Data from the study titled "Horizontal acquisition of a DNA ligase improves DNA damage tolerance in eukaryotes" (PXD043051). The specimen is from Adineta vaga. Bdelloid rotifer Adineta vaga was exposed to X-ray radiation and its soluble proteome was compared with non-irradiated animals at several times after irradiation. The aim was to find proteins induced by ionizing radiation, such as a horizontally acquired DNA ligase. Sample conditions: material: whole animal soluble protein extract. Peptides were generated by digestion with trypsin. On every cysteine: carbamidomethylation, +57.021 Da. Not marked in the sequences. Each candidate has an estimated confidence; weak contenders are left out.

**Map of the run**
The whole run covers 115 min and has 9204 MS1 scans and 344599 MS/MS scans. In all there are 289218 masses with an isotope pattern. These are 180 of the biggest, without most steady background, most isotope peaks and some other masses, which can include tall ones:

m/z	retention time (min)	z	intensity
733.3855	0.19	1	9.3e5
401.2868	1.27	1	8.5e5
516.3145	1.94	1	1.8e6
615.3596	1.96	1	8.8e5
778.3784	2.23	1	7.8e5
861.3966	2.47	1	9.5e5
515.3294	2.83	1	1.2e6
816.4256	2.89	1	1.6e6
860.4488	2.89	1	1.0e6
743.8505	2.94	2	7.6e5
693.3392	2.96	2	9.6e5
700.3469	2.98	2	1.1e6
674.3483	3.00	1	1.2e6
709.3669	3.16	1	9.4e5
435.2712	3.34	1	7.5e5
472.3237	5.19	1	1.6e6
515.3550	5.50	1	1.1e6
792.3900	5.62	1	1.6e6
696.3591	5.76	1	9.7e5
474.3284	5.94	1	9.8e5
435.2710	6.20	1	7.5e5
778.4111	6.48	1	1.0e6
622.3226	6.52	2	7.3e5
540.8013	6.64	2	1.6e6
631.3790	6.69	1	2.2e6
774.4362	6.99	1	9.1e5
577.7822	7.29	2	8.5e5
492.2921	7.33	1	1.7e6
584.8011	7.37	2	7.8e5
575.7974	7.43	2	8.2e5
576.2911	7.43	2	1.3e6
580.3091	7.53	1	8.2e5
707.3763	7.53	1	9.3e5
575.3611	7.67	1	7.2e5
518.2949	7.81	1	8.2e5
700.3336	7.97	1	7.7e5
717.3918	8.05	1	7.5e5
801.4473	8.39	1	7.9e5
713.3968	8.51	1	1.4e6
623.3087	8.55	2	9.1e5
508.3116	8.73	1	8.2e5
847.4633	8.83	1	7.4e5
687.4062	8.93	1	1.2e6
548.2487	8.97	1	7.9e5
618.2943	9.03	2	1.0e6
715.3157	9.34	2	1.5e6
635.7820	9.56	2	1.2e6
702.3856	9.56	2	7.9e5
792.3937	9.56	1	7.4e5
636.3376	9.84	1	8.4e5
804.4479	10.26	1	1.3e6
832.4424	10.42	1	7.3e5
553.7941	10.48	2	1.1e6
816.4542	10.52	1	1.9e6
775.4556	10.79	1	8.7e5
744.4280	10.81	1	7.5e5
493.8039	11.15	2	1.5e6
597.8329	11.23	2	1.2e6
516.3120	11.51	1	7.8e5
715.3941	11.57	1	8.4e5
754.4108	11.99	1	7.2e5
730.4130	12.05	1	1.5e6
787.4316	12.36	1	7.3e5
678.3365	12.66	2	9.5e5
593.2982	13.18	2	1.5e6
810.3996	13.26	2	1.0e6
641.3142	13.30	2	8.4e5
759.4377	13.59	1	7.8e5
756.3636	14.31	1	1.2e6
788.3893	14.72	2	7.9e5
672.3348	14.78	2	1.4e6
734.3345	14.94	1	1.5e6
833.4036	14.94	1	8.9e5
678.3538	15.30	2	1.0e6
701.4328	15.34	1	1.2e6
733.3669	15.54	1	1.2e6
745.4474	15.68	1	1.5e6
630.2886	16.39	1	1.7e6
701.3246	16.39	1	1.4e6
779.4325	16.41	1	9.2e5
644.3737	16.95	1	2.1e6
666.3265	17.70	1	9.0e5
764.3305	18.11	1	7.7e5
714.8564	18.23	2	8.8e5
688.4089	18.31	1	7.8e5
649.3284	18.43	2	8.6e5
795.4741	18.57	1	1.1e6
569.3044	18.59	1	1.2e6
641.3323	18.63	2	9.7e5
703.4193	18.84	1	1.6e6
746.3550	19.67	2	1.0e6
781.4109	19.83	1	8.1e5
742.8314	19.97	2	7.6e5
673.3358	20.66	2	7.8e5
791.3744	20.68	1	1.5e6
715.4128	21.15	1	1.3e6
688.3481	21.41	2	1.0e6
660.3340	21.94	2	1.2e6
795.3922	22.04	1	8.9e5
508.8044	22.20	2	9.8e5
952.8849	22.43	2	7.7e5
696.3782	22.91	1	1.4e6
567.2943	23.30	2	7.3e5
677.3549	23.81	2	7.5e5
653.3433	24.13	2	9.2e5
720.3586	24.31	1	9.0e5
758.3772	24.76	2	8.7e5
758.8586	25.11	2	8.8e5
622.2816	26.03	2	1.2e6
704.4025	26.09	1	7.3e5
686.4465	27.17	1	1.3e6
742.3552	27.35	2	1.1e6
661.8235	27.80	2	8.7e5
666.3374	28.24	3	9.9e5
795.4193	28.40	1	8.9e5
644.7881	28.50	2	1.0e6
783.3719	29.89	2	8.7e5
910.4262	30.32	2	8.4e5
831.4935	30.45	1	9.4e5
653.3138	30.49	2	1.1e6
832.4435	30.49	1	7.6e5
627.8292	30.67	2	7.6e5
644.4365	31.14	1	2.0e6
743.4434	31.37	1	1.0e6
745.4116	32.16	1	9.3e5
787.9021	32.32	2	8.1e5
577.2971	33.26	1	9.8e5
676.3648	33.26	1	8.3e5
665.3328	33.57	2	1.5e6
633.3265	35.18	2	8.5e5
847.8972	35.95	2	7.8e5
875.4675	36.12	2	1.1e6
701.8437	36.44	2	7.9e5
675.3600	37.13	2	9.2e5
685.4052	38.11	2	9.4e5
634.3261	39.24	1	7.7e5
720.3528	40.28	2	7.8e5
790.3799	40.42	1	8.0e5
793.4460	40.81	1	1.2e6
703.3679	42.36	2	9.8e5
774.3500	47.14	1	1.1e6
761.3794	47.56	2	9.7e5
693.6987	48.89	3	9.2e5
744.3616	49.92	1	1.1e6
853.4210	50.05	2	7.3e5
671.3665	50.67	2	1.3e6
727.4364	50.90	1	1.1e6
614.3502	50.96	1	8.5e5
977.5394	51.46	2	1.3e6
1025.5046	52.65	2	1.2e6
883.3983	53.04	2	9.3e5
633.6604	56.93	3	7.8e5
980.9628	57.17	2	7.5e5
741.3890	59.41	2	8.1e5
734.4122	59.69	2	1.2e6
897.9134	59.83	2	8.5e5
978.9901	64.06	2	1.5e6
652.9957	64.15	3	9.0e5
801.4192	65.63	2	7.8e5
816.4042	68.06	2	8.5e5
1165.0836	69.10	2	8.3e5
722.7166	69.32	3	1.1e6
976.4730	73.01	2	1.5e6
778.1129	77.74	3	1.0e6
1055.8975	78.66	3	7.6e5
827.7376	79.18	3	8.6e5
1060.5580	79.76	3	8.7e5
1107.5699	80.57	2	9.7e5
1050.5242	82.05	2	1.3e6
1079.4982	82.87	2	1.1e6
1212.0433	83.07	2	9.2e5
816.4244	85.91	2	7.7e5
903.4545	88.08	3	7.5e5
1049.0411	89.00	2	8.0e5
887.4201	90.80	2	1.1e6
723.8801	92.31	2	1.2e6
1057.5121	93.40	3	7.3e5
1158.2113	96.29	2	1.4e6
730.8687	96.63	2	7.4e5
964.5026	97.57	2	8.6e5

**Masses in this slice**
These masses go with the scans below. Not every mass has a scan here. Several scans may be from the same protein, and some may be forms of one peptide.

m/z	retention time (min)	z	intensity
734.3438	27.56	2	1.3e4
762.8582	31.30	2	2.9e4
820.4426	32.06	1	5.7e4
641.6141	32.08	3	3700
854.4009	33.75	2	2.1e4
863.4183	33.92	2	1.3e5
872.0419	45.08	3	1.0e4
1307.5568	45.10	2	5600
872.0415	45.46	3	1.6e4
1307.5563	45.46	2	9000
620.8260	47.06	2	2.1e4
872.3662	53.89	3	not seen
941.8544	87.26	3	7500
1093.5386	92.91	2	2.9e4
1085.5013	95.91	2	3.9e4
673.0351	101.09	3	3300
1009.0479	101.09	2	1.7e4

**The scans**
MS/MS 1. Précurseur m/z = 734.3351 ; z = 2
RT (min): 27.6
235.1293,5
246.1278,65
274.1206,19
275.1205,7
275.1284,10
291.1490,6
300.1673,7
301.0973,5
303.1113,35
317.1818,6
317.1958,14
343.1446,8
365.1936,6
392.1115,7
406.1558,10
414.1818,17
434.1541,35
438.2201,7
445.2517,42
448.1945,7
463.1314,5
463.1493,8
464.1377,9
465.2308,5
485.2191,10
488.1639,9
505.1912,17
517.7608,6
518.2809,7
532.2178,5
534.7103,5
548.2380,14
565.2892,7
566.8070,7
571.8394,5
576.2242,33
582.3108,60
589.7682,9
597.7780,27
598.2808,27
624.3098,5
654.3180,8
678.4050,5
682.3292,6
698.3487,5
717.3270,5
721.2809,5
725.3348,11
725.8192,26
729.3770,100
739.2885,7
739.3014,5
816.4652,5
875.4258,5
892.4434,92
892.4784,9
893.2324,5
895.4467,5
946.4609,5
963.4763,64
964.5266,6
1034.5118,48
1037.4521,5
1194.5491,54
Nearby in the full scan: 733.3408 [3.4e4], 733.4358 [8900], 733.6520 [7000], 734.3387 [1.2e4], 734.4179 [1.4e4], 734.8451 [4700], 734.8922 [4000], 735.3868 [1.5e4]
Match: CICAAYFHQAAR (confident)
Protein: RNA helicase (EDS130_LOCUS12151, A0A814CVN7, Adineta ricciae)
Annotation: y6 = 729.3770, y7 = 892.4434, a2 = 246.1278, y8 = 963.4763, y5 = 582.3108, y10 = 1194.5491, y9 = 1034.5118, y4 = 445.2517, internal CAA = 303.1113, b3 = 434.1541, b5 = 576.2242, y10^2+ = 597.7780, y10^2+ isotope = 598.2808, precursor-NH3^2+ = 725.8192, b2 = 274.1206, b4 = 505.1912, y3 = 317.1958, precursor-H2O^2+ = 725.3348, a3 = 406.1558, y11^2+ = 654.3180, internal YFH = 448.1945, y3-NH3 = 300.1673, y5-NH3 = 565.2892, b6 = 739.2885, y6^2+ = 365.1936, y9^2+ = 517.7608, y7-NH3 = 875.4258, b6-H2O = 721.2809, y8-NH3 = 946.4609

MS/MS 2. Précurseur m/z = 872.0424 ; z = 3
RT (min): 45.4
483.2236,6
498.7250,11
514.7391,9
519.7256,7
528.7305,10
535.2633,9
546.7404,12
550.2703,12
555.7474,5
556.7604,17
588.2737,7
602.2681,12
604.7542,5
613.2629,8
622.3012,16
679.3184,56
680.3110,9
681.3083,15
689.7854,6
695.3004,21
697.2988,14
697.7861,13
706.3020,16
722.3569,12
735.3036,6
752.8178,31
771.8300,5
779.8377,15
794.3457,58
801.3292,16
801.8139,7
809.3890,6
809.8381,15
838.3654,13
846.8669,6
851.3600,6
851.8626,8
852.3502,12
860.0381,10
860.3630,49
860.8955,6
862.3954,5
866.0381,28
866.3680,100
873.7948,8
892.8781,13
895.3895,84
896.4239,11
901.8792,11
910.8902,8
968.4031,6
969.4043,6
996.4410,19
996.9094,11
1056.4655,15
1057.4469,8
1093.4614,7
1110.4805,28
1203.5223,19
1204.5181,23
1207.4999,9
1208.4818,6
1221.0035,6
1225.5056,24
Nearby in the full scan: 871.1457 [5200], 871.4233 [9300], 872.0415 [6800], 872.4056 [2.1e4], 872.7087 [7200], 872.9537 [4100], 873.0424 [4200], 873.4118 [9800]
Match: NGAGLHTASSCFWDNTTDGSCTVR (confident)
Protein: Dynein light chain Tctex-type 1 (EDS130_LOCUS12743, A0A814DS61, Adineta ricciae)
Annotation: precursor-NH3^3+ = 866.3680, y8 = 895.3895, y7 = 794.3457, y6 = 679.3184, b16^2+ = 860.3630, b14^2+ = 752.8178, y10 = 1110.4805, precursor-H2O^3+ = 866.0381, y11 = 1225.5056, b12 isotope = 1204.5181, b13^2+ = 695.3004, y9 = 996.4410, b12 = 1203.5223, y12^2+ = 706.3020, y5 = 622.3012, b15-NH3^2+ = 801.3292, b15^2+ = 809.8381, b11 = 1056.4655, y13^2+ = 779.8377, y12-H2O^2+ = 697.2988, y12-NH3^2+ = 697.7861, b6 = 550.2703, b8 = 722.3569, y10-H2O^2+ = 546.7404, b12^2+ = 602.2681, b17-H2O^2+ = 901.8792, b19^2+ = 996.9094, b10 = 896.4239, y9^2+ = 498.7250, b11^2+ = 528.7305, y4 = 535.2633, y11-H2O = 1207.4999, y11^2+ = 613.2629, b16-NH3^2+ = 851.8626, b17^2+ = 910.8902, y10-NH3 = 1093.4614, b11-H2O^2+ = 519.7256, b9 = 809.3890, b16-H2O^2+ = 851.3600, y11-NH3 = 1208.4818, b18^2+ = 968.4031, y10^2+ = 555.7474, y11-NH3^2+ = 604.7542

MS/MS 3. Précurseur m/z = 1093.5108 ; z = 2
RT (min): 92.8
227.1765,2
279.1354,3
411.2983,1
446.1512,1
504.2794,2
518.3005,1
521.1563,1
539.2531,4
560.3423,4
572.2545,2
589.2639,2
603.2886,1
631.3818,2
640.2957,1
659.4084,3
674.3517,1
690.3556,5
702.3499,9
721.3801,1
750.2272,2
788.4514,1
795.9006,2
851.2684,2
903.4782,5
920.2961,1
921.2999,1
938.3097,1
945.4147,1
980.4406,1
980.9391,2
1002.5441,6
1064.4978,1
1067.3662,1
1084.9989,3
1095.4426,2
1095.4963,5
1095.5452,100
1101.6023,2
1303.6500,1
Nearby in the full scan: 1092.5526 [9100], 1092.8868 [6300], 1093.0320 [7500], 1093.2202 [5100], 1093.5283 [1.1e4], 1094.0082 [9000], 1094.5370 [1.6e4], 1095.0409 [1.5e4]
Match: [Acetyl]-M[Oxidation]DDTNDTSFVVDEVSNVIK (fairly confident)
Protein: Dynein light chain Tctex-type 1 (EDS130_LOCUS12743, A0A814DS61, Adineta ricciae)
Annotation: y9 = 1002.5441, y8 = 903.4782, y5 = 560.3423, precursor-NH3^2+ = 1084.9989, y6 = 659.4084, b7 = 851.2684, b6 = 750.2272, y10 = 1101.6023, b9-H2O = 1067.3662, y7 = 788.4514, b8-H2O isotope = 921.2999, b8 = 938.3097, b4 = 521.1563, b8-H2O = 920.2961
Another precursor seems to contribute: LLLAGYDDFNCNVWDTLR [z=2] - b2 = 227.1765, b4 = 411.2983, y4 = 504.2794, b6 = 631.3818, y5 = 690.3556

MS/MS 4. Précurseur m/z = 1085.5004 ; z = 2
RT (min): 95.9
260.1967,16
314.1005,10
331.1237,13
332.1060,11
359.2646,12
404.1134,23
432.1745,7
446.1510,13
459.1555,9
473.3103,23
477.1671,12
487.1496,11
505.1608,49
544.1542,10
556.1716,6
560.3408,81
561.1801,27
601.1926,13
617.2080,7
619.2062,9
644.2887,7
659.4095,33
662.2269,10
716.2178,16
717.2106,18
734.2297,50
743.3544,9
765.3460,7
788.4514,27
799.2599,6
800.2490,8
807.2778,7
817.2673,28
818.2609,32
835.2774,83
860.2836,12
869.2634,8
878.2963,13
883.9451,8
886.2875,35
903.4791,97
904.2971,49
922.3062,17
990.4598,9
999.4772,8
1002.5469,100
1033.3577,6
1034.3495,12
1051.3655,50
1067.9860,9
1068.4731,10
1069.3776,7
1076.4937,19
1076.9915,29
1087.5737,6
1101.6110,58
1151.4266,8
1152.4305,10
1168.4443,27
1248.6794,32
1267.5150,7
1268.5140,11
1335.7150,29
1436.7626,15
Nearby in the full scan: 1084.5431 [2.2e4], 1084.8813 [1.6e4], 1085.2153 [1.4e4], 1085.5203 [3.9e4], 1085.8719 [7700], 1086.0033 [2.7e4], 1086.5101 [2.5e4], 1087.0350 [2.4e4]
Compared with scan 3, this peptide measures about 16.02 Da lighter. Shared peaks include that scan's y5, y6, y7, y8, y9 and y10. Shifted by that mass: that scan's b8 to 922.3062.
Match: [Acetyl]-MDDTNDTSFVVDEVSNVIK (confident)
Protein: Dynein light chain Tctex-type 1 (EDS130_LOCUS12743, A0A814DS61, Adineta ricciae)
Annotation: y9 = 1002.5469, y8 = 903.4791, b7 = 835.2774, y5 = 560.3408, y10 = 1101.6110, b9-H2O = 1051.3655, b6 = 734.2297, b4 = 505.1608, b8-H2O = 904.2971, y6 = 659.4095, y11 = 1248.6794, y12 = 1335.7150, precursor-NH3^2+ = 1076.9915, b7-H2O = 817.2673, b10 = 1168.4443, y7 = 788.4514, b3 = 404.1134, y4 = 473.3103, precursor-H2O^2+ = 1076.4937, b8 = 922.3062, y2 = 260.1967, b6-H2O = 716.2178, y13 = 1436.7626, b5-H2O = 601.1926, internal DTN = 331.1237, internal DDTN = 446.1510, a4 = 477.1671, y3 = 359.2646, internal DDT = 332.1060, b4-H2O = 487.1496, internal DDT-H2O = 314.1005, b10-NH3 isotope = 1152.4305, b5 = 619.2062, y18-NH3^2+ = 990.4598, b10-NH3 = 1151.4266, y16^2+ = 883.9451, internal TNDT = 432.1745, a7 = 807.2778, b9 = 1069.3776, b11 = 1267.5150

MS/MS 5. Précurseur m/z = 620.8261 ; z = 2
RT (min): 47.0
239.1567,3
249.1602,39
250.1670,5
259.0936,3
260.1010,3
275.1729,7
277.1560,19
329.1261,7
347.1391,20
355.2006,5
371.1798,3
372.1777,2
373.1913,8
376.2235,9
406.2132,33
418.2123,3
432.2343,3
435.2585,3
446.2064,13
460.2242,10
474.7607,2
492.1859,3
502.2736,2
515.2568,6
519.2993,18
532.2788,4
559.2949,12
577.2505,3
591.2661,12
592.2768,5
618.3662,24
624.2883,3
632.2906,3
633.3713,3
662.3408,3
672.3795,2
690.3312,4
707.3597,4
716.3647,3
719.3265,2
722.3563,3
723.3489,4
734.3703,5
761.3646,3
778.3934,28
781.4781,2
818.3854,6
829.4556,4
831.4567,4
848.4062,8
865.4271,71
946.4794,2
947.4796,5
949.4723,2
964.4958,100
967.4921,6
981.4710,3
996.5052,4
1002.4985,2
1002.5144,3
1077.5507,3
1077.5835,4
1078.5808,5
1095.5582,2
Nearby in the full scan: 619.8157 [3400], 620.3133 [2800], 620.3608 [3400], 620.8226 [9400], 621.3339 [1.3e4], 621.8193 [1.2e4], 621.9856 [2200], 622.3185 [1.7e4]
Match: YIVSCVIMQK (confident)
Protein: Dynein light chain Tctex-type 1 (EDS130_LOCUS12743, A0A814DS61, Adineta ricciae)
Annotation: y8 = 964.4958, y7 = 865.4271, a2 = 249.1602, y3 = 406.2132, y6 = 778.3934, y5 = 618.3662, internal VSC = 347.1391, b2 = 277.1560, y4 = 519.2993, internal VSCV = 446.2064, internal IVSC = 460.2242, b3 = 376.2235, internal CVI = 373.1913, y7-NH3 = 848.4062, y2 = 275.1729, internal VSC-H2O = 329.1261, y9 isotope = 1078.5808, y8-NH3 = 947.4796, y9 = 1077.5835, y6-NH3 = 761.3646, b6 = 722.3563, y4-NH3 = 502.2736, y8-H2O = 946.4794

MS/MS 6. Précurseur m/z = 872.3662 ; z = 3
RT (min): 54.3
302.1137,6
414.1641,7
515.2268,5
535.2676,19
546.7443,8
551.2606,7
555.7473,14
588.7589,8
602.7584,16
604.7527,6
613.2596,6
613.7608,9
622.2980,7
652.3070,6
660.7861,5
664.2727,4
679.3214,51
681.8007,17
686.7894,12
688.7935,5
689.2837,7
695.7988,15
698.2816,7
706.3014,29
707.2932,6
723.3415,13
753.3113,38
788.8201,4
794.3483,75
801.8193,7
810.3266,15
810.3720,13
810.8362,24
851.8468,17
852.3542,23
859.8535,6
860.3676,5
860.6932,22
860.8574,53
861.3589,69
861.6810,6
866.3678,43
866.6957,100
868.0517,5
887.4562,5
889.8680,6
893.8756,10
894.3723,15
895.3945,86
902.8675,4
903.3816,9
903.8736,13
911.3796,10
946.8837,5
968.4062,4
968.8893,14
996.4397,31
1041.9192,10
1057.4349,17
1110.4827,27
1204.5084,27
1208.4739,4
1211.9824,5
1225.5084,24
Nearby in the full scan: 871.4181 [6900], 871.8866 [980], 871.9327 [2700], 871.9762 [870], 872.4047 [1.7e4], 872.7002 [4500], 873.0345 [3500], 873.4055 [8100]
Relative to scan 2, this peptide measures about 0.97 Da heavier. Shared peaks include scan 2's y7, y8, y9, y10, y10^2+, y11, y11^2+ and y12^2+. Shifted by that mass, divided by the ion's charge: scan 2's b8 to 723.3415, b9 to 810.3720, b11 to 1057.4349, b12 to 1204.5084, b12^2+ to 602.7584.
Match: N[Deamidated]GAGLHTASSCFWDNTTDGSCTVR (fairly confident)
Protein: Dynein light chain Tctex-type 1 (EDS130_LOCUS12743, A0A814DS61, Adineta ricciae)
Annotation: precursor-NH3^3+ = 866.6957, y8 = 895.3945, y7 = 794.3483, b16^2+ isotope = 861.3589, b16^2+ = 860.8574, y6 = 679.3214, precursor-H2O^3+ = 866.3678, b14^2+ = 753.3113, y9 = 996.4397, y12^2+ = 706.3014, b12 = 1204.5084, y10 = 1110.4827, y11 = 1225.5084, b16-NH3^2+ = 852.3542, y4 = 535.2676, b16-H2O^2+ = 851.8468, b11 = 1057.4349, b12^2+ = 602.7584, b13^2+ = 695.7988, b15^2+ = 810.3266, y15-H2O^2+ = 894.3723, y10^2+ = 555.7473, b18^2+ = 968.8893, b8 = 723.3415, b9 = 810.3720, b13-H2O^2+ = 686.7894, b17^2+ = 911.3796, y11^2+ isotope = 613.7608, y10-H2O^2+ = 546.7443, y5 = 622.2980, b15-NH3^2+ = 801.8193, b6 = 551.2606, y11-NH3^2+ = 604.7527, y14^2+ = 859.8535, y11^2+ = 613.2596, internal WD = 302.1137, b7 = 652.3070, b23-H2O^2+ = 1211.9824, y16^2+ = 946.8837, b17-NH3^2+ = 902.8675, y11-NH3 = 1208.4739

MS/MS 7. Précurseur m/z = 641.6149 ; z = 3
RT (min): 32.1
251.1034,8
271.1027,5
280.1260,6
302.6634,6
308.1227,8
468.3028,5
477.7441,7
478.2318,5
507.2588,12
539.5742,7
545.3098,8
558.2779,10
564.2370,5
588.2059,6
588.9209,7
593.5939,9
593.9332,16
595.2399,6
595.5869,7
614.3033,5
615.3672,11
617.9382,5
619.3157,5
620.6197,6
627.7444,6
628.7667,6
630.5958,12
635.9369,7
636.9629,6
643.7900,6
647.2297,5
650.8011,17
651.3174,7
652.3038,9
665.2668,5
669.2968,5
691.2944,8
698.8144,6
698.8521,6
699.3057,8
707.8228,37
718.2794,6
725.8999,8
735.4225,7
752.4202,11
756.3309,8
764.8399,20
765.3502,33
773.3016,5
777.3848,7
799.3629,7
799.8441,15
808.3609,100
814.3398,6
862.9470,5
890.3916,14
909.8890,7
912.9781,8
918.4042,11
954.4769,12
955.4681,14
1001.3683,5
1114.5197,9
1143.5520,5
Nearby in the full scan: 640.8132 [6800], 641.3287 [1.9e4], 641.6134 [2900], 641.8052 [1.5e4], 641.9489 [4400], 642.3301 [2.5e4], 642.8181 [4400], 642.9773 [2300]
Match: SGYSNNWCSDHFIHAK (confident)
Protein: RNA helicase (EDS130_LOCUS12151, A0A814CVN7, Adineta ricciae)
Annotation: y13^2+ = 808.3609, y11^2+ = 707.8228, y12^2+ = 764.8399, y10^2+ = 650.8011, y14^3+ isotope = 593.9332, y13-NH3^2+ = 799.8441, y8 = 954.4769, y15^2+ = 918.4042, y6 = 752.4202, y5 = 615.3672, y14^3+ = 593.5939, y9 = 1114.5197, y12-NH3^2+ = 756.3309, internal YS = 251.1034, b3 = 308.1227, y11-NH3^2+ = 699.3057, y8^2+ = 477.7441, y13-H2O^2+ = 799.3629, precursor-NH3^3+ = 635.9369, y15-NH3^2+ = 909.8890, y11-H2O^2+ = 698.8144, a3 = 280.1260

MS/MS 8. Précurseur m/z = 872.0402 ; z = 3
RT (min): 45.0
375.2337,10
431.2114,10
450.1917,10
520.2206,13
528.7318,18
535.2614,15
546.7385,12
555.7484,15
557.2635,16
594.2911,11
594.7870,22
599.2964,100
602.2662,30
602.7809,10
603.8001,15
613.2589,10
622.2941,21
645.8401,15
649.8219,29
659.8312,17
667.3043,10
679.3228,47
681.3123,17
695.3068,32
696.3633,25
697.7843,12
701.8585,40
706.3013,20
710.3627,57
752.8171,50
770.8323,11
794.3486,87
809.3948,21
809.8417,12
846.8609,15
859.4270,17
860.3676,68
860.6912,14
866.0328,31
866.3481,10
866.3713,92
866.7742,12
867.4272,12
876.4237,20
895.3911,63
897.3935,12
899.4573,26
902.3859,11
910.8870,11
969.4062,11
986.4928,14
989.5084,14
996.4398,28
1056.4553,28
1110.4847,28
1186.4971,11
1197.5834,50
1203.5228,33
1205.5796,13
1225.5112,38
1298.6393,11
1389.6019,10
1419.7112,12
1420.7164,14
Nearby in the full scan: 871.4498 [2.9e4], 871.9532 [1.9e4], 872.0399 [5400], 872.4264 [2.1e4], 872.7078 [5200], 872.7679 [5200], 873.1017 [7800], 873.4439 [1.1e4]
The same precursor as scan 2 and at about the same time. The peaks in common include that scan's y7, y8, y9, y10, y10^2+, y11, y11^2+ and y12^2+.
Match: NGAGLHTASSCFWDNTTDGSCTVR (confident)
Protein: Dynein light chain Tctex-type 1 (EDS130_LOCUS12743, A0A814DS61, Adineta ricciae)
Annotation: precursor-NH3^3+ = 866.3713, y7 = 794.3486, b16^2+ = 860.3676, y8 = 895.3911, b14^2+ = 752.8171, y6 = 679.3228, y11 = 1225.5112, b12 = 1203.5228, b13^2+ = 695.3068, precursor-H2O^3+ = 866.0328, b12^2+ = 602.2662, y10 = 1110.4847, b11 = 1056.4553, y9 = 996.4398, b9 = 809.3948, y5 = 622.2941, y12^2+ = 706.3013, b11^2+ = 528.7318, y4 = 535.2614, y10^2+ = 555.7484, b11-NH3^2+ = 520.2206, b15^2+ = 809.8417, y10-H2O^2+ = 546.7385, y12-NH3^2+ = 697.7843, b17^2+ = 910.8870, y13-H2O^2+ = 770.8323, b17-NH3^2+ = 902.3859, y21^2+ = 1186.4971, y11^2+ = 613.2589, y3 = 375.2337, b13 = 1389.6019

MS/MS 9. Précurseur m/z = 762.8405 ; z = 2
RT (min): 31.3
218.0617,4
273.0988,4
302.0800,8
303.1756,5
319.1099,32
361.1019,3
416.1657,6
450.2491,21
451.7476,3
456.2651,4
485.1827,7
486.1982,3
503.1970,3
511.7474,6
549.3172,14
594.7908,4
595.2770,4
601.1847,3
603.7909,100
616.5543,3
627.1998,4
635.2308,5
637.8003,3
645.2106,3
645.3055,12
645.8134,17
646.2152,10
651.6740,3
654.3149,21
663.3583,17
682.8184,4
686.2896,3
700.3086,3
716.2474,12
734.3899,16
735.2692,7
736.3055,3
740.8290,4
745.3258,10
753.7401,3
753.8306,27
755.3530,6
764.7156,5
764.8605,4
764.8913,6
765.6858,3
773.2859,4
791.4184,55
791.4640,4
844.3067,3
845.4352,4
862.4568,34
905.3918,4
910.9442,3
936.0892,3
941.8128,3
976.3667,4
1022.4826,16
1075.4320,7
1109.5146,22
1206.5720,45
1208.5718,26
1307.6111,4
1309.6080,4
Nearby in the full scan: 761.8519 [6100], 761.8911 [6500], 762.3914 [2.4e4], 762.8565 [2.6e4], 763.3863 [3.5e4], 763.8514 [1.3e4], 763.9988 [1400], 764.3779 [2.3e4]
Match: unassigned

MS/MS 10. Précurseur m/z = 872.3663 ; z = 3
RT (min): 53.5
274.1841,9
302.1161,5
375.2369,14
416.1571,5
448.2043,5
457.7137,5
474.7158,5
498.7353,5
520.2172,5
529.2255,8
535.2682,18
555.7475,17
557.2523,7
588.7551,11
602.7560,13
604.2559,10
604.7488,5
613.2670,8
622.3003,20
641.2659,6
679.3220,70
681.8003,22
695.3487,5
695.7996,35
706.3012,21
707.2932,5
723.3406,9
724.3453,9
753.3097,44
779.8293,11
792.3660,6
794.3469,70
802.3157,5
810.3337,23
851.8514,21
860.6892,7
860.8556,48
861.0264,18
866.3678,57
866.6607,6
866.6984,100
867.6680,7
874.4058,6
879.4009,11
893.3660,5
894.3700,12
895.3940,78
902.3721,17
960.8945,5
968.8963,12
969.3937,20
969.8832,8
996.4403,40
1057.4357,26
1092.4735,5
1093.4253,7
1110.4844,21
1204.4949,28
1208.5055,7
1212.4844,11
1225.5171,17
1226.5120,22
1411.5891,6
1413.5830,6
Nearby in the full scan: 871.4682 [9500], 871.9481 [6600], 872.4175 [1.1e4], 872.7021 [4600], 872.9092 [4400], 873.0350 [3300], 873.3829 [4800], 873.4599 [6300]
Same precursor as scan 6. The peaks in common include that scan's y7, y8, y9, y10, y10^2+, y11, y11^2+ and y12^2+.
Match: N[Deamidated]GAGLHTASSCFWDNTTDGSCTVR (fairly confident)
Protein: Dynein light chain Tctex-type 1 (EDS130_LOCUS12743, A0A814DS61, Adineta ricciae)
Annotation: precursor-NH3^3+ = 866.6984, y8 = 895.3940, y6 = 679.3220, y7 = 794.3469, precursor-H2O^3+ = 866.3678, b16^2+ = 860.8556, b14^2+ = 753.3097, y9 = 996.4403, b13^2+ = 695.7996, b12 = 1204.4949, b11 = 1057.4357, b15^2+ = 810.3337, y11 isotope = 1226.5120, y12^2+ = 706.3012, y10 = 1110.4844, b16-H2O^2+ = 851.8514, b18^2+ isotope = 969.3937, y5 = 622.3003, y4 = 535.2682, y10^2+ = 555.7475, y11 = 1225.5171, b17-H2O^2+ = 902.3721, y3 = 375.2369, b12^2+ = 602.7560, b18^2+ = 968.8963, y15-H2O^2+ = 894.3700, y13^2+ = 779.8293, b23-NH3^2+ = 1212.4844, b10-H2O = 879.4009, y11-H2O^2+ = 604.2559, b8 = 723.3406, y2 = 274.1841, b11^2+ = 529.2255, y11^2+ = 613.2670, y11-NH3 = 1208.5055, b9-H2O = 792.3660, y12 = 1411.5891, y8^2+ = 448.2043, y11-NH3^2+ = 604.7488, y10-H2O = 1092.4735, internal WD = 302.1161, b11-H2O^2+ = 520.2172, internal WDN = 416.1571, a8 = 695.3487

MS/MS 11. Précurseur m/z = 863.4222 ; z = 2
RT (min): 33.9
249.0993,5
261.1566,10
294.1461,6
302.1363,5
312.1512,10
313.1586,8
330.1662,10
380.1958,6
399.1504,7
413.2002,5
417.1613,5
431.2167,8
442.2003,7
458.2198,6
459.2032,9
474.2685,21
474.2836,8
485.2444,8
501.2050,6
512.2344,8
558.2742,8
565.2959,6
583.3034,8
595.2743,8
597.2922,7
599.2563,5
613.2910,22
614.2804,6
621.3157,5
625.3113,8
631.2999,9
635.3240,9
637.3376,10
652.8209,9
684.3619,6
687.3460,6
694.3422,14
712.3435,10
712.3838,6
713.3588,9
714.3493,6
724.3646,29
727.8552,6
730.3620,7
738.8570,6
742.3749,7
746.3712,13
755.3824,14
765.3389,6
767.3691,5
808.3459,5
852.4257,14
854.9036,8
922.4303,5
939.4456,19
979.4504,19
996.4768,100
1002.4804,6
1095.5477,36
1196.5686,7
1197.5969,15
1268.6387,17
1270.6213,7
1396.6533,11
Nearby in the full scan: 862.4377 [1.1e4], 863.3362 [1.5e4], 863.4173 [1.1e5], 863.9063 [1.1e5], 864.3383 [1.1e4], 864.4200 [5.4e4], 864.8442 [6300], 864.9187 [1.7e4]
Match: ESIEATVGSQSYQQAK (confident)
Protein: Dynein light chain Tctex-type 1 (EDS130_LOCUS12743, A0A814DS61, Adineta ricciae)
Annotation: y9 = 996.4768, y10 = 1095.5477, y6 = 724.3646, b6-H2O = 613.2910, y4 = 474.2685, y8 = 939.4456, y9-NH3 = 979.4504, y7 = 852.4257, y14^2+ = 755.3824, y14-H2O^2+ = 746.3712, y13 = 1396.6533, b3 = 330.1662, b7-H2O = 712.3435, y5 = 637.3376, b3-H2O = 312.1512, b6 = 631.2999, b4 = 459.2032, a4 = 431.2167, precursor-NH3^2+ = 854.9036, b5-H2O = 512.2344, y12-H2O^2+ = 625.3113, b7 = 730.3620, b10 = 1002.4804, y8-NH3 = 922.4303, internal EAT = 302.1363

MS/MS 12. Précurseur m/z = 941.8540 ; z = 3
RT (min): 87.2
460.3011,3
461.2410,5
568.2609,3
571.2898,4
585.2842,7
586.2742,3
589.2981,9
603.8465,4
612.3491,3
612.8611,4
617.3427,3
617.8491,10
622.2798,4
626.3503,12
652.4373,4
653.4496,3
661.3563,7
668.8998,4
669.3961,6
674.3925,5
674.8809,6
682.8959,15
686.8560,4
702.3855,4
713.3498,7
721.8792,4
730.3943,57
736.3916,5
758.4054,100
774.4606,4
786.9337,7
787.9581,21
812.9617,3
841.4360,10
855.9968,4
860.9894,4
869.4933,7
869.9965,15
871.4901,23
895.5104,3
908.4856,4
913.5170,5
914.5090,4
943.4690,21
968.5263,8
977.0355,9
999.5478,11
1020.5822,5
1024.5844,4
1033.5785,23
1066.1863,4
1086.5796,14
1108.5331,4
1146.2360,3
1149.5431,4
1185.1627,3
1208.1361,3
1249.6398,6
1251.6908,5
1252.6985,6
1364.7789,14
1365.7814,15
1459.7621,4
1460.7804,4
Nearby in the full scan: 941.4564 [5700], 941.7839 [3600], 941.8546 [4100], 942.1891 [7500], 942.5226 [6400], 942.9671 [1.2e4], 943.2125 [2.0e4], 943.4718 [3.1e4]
Match: LNDLEGAKPLSILPIYSQLPSDLQAK (fairly confident)
Protein: RNA helicase (EDS130_LOCUS12151, A0A814CVN7, Adineta ricciae)
Annotation: y7 = 758.4054, y13^2+ = 730.3943, b19^2+ = 1033.5785, y8 = 871.4901, b15^2+ = 787.9581, b13 isotope = 1365.7814, b13^2+ = 682.8959, y10 = 1086.5796, b13 = 1364.7789, b12^2+ = 626.3503, y9 = 999.5478, b8 = 841.4360, internal PIYSQ = 589.2981, b18^2+ = 977.0355, b18-NH3^2+ = 968.5263, y14^2+ = 786.9337, b7 = 713.3498, b5 = 585.2842, b16^2+ = 869.4933, y6 = 661.3563, b12 isotope = 1252.6985, y11 = 1249.6398, b12 = 1251.6908, b9-NH3^2+ = 461.2410, b16-NH3^2+ = 860.9894, y13-NH3^2+ = 721.8792, y13 = 1459.7621, internal PIYSQL = 702.3855, b19-H2O^2+ = 1024.5844, b5-NH3 = 568.2609, b12-H2O^2+ = 617.3427

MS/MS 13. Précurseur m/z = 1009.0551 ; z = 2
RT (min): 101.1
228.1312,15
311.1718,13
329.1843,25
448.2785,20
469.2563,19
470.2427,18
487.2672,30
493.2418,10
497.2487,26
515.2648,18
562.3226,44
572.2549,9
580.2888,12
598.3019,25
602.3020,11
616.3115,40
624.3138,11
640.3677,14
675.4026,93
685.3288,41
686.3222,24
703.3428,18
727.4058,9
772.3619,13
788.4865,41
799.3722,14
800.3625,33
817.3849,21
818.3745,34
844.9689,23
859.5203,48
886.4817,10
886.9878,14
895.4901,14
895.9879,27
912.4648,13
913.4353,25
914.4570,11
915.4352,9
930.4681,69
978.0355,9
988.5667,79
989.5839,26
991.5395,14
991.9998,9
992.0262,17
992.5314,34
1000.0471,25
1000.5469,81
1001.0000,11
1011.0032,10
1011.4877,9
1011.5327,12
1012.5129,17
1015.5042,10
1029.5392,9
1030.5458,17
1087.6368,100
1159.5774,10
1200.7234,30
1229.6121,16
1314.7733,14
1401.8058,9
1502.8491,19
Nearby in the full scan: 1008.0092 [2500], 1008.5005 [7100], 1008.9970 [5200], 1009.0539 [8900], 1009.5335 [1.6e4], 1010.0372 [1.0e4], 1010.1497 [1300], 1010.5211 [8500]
Match: INTWTSNIVEAILNSLTK (confident)
Protein: Dynein light chain Tctex-type 1 (EDS130_LOCUS12743, A0A814DS61, Adineta ricciae)
Annotation: y10 = 1087.6368, y6 = 675.4026, precursor-NH3^2+ = 1000.5469, y9 = 988.5667, b8 = 930.4681, y8 = 859.5203, y5 = 562.3226, b6-H2O = 685.3288, y7 = 788.4865, b5 = 616.3115, b7-NH3 = 800.3625, y11 = 1200.7234, a4 = 487.2672, y16^2+ isotope = 895.9879, b4-H2O = 497.2487, b8-NH3 = 913.4353, precursor-H2O^2+ = 1000.0471, b3 = 329.1843, b5-H2O = 598.3019, b6-NH3 = 686.3222, y15^2+ = 844.9689, b7 = 817.3849, y4 = 448.2785, y14 = 1502.8491, b4 = 515.2648, b6 = 703.3428, b9-NH3 = 1012.5129, b11 = 1229.6121, b2 = 228.1312, y16-NH3^2+ = 886.9878, b7-H2O = 799.3722, y12 = 1314.7733, y16^2+ = 895.4901, b8-H2O = 912.4648, b3-H2O = 311.1718, b9-H2O = 1011.5327, y16-H2O^2+ = 886.4817, y13 = 1401.8058, b9 = 1029.5392

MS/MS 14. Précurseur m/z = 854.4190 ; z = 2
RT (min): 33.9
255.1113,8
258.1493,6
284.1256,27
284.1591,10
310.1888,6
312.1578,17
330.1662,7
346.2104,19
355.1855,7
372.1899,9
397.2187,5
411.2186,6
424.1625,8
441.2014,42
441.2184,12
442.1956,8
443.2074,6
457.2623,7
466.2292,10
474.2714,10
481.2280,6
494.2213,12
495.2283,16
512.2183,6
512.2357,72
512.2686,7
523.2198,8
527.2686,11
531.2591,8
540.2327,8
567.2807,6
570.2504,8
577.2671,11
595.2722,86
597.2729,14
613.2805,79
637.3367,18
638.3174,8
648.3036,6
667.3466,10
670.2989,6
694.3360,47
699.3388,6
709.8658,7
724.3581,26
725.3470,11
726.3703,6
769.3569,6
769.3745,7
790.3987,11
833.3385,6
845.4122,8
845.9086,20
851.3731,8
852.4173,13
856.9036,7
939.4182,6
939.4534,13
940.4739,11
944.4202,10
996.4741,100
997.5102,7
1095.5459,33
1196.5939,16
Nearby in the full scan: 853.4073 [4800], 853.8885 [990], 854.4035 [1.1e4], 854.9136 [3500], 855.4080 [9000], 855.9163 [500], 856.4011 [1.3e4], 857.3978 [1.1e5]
Against scan 11, this peptide measures about 18.01 Da lighter. The peaks in common include that scan's y4, y5, y6, y7, y8, y9 and y10. Shifted by that mass: scan 11's b3 to 312.1578, b4 to 441.2014, b6 to 613.2805.
Match: [Glu->pyro-Glu]-ESIEATVGSQSYQQAK (leaning)
Protein: Dynein light chain Tctex-type 1 (EDS130_LOCUS12743, A0A814DS61, Adineta ricciae), if the peptide is right
Annotation: y9 = 996.4741, b6-H2O = 595.2722, b6 = 613.2805, b5 = 512.2357, b7-H2O = 694.3360, b4 = 441.2014, y10 = 1095.5459, y6 = 724.3581, precursor-NH3^2+ = 845.9086, y3 = 346.2104, y5 = 637.3367, b3 = 312.1578, y11 = 1196.5939, y8 = 939.4534, y7 = 852.4173, b5-H2O = 494.2213, y15-NH3^2+ = 790.3987, a3 = 284.1591, y4 = 474.2714, internal VGSQ = 372.1899, precursor-H2O^2+ = 845.4122, internal SIE = 330.1662, b8 = 769.3745

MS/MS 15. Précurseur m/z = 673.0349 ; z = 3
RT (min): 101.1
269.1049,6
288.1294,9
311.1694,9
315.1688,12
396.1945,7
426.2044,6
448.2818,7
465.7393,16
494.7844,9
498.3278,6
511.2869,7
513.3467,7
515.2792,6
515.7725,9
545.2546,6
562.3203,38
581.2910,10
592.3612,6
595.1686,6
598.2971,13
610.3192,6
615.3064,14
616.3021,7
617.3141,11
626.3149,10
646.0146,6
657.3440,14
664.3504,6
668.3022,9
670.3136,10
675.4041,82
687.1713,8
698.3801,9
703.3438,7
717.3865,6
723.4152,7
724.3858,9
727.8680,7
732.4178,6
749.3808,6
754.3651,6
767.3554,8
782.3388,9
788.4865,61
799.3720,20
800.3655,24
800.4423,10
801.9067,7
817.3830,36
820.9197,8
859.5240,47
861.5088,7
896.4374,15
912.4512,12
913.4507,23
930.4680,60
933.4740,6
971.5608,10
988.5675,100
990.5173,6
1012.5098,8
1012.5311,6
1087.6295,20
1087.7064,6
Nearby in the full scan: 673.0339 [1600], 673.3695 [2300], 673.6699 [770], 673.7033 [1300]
Same neutral mass as scan 13, in a different charge state and at about the same time. Shared peaks include that scan's b7, b8, y5, y6, y7, y8, y9 and y10.
Match: INTWTSNIVEAILNSLTK (confident)
Protein: Dynein light chain Tctex-type 1 (EDS130_LOCUS12743, A0A814DS61, Adineta ricciae)
Annotation: y9 = 988.5675, y6 = 675.4041, y7 = 788.4865, b8 = 930.4680, y8 = 859.5240, y5 = 562.3203, b7 = 817.3830, y10 = 1087.6295, b7-H2O = 799.3720, b5-H2O = 598.2971, b8-H2O = 912.4512, internal SNI = 315.1688, y9^2+ = 494.7844, b3-H2O = 311.1694, b9-NH3 = 1012.5098, b5 = 616.3021, b6 = 703.3438

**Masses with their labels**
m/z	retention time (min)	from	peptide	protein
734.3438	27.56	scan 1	CICAAYFHQAAR	RNA helicase (A0A814CVN7)
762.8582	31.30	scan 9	unknown	-
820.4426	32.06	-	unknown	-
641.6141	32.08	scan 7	SGYSNNWCSDHFIHAK	RNA helicase (A0A814CVN7)
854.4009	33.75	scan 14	[Glu->pyro-Glu]-ESIEATVGSQSYQQAK (uncertain)	Dynein light chain Tctex-type 1 (A0A814DS61), if the peptide is right
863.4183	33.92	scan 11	ESIEATVGSQSYQQAK	Dynein light chain Tctex-type 1 (A0A814DS61)
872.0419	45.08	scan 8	NGAGLHTASSCFWDNTTDGSCTVR	Dynein light chain Tctex-type 1 (A0A814DS61)
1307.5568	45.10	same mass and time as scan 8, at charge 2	NGAGLHTASSCFWDNTTDGSCTVR	Dynein light chain Tctex-type 1 (A0A814DS61)
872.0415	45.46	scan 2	NGAGLHTASSCFWDNTTDGSCTVR	Dynein light chain Tctex-type 1 (A0A814DS61)
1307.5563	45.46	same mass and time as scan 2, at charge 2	NGAGLHTASSCFWDNTTDGSCTVR	Dynein light chain Tctex-type 1 (A0A814DS61)
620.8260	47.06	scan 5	YIVSCVIMQK	Dynein light chain Tctex-type 1 (A0A814DS61)
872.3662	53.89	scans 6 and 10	N[Deamidated]GAGLHTASSCFWDNTTDGSCTVR	Dynein light chain Tctex-type 1 (A0A814DS61)
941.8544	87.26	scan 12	LNDLEGAKPLSILPIYSQLPSDLQAK	RNA helicase (A0A814CVN7)
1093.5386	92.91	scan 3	[Acetyl]-M[Oxidation]DDTNDTSFVVDEVSNVIK	Dynein light chain Tctex-type 1 (A0A814DS61)
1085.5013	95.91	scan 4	[Acetyl]-MDDTNDTSFVVDEVSNVIK	Dynein light chain Tctex-type 1 (A0A814DS61)
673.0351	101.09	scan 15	INTWTSNIVEAILNSLTK	Dynein light chain Tctex-type 1 (A0A814DS61)
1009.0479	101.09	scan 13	INTWTSNIVEAILNSLTK	Dynein light chain Tctex-type 1 (A0A814DS61)

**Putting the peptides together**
- Scans 1, 7 and 12: 3 peptides of RNA helicase (EDS130_LOCUS12151, A0A814CVN7, Adineta ricciae). These scans cover residues 691-716, 948-963 and 998-1009 of its 1152 residues.
- Scans 2, 3, 4, 5, 6, 8, 10, 11, 13 and 15: 5 peptides of Dynein light chain Tctex-type 1 (EDS130_LOCUS12743, A0A814DS61, Adineta ricciae). These scans cover residues 1-53 and 60-93 of its 110 residues. Scan 14 may belong here too.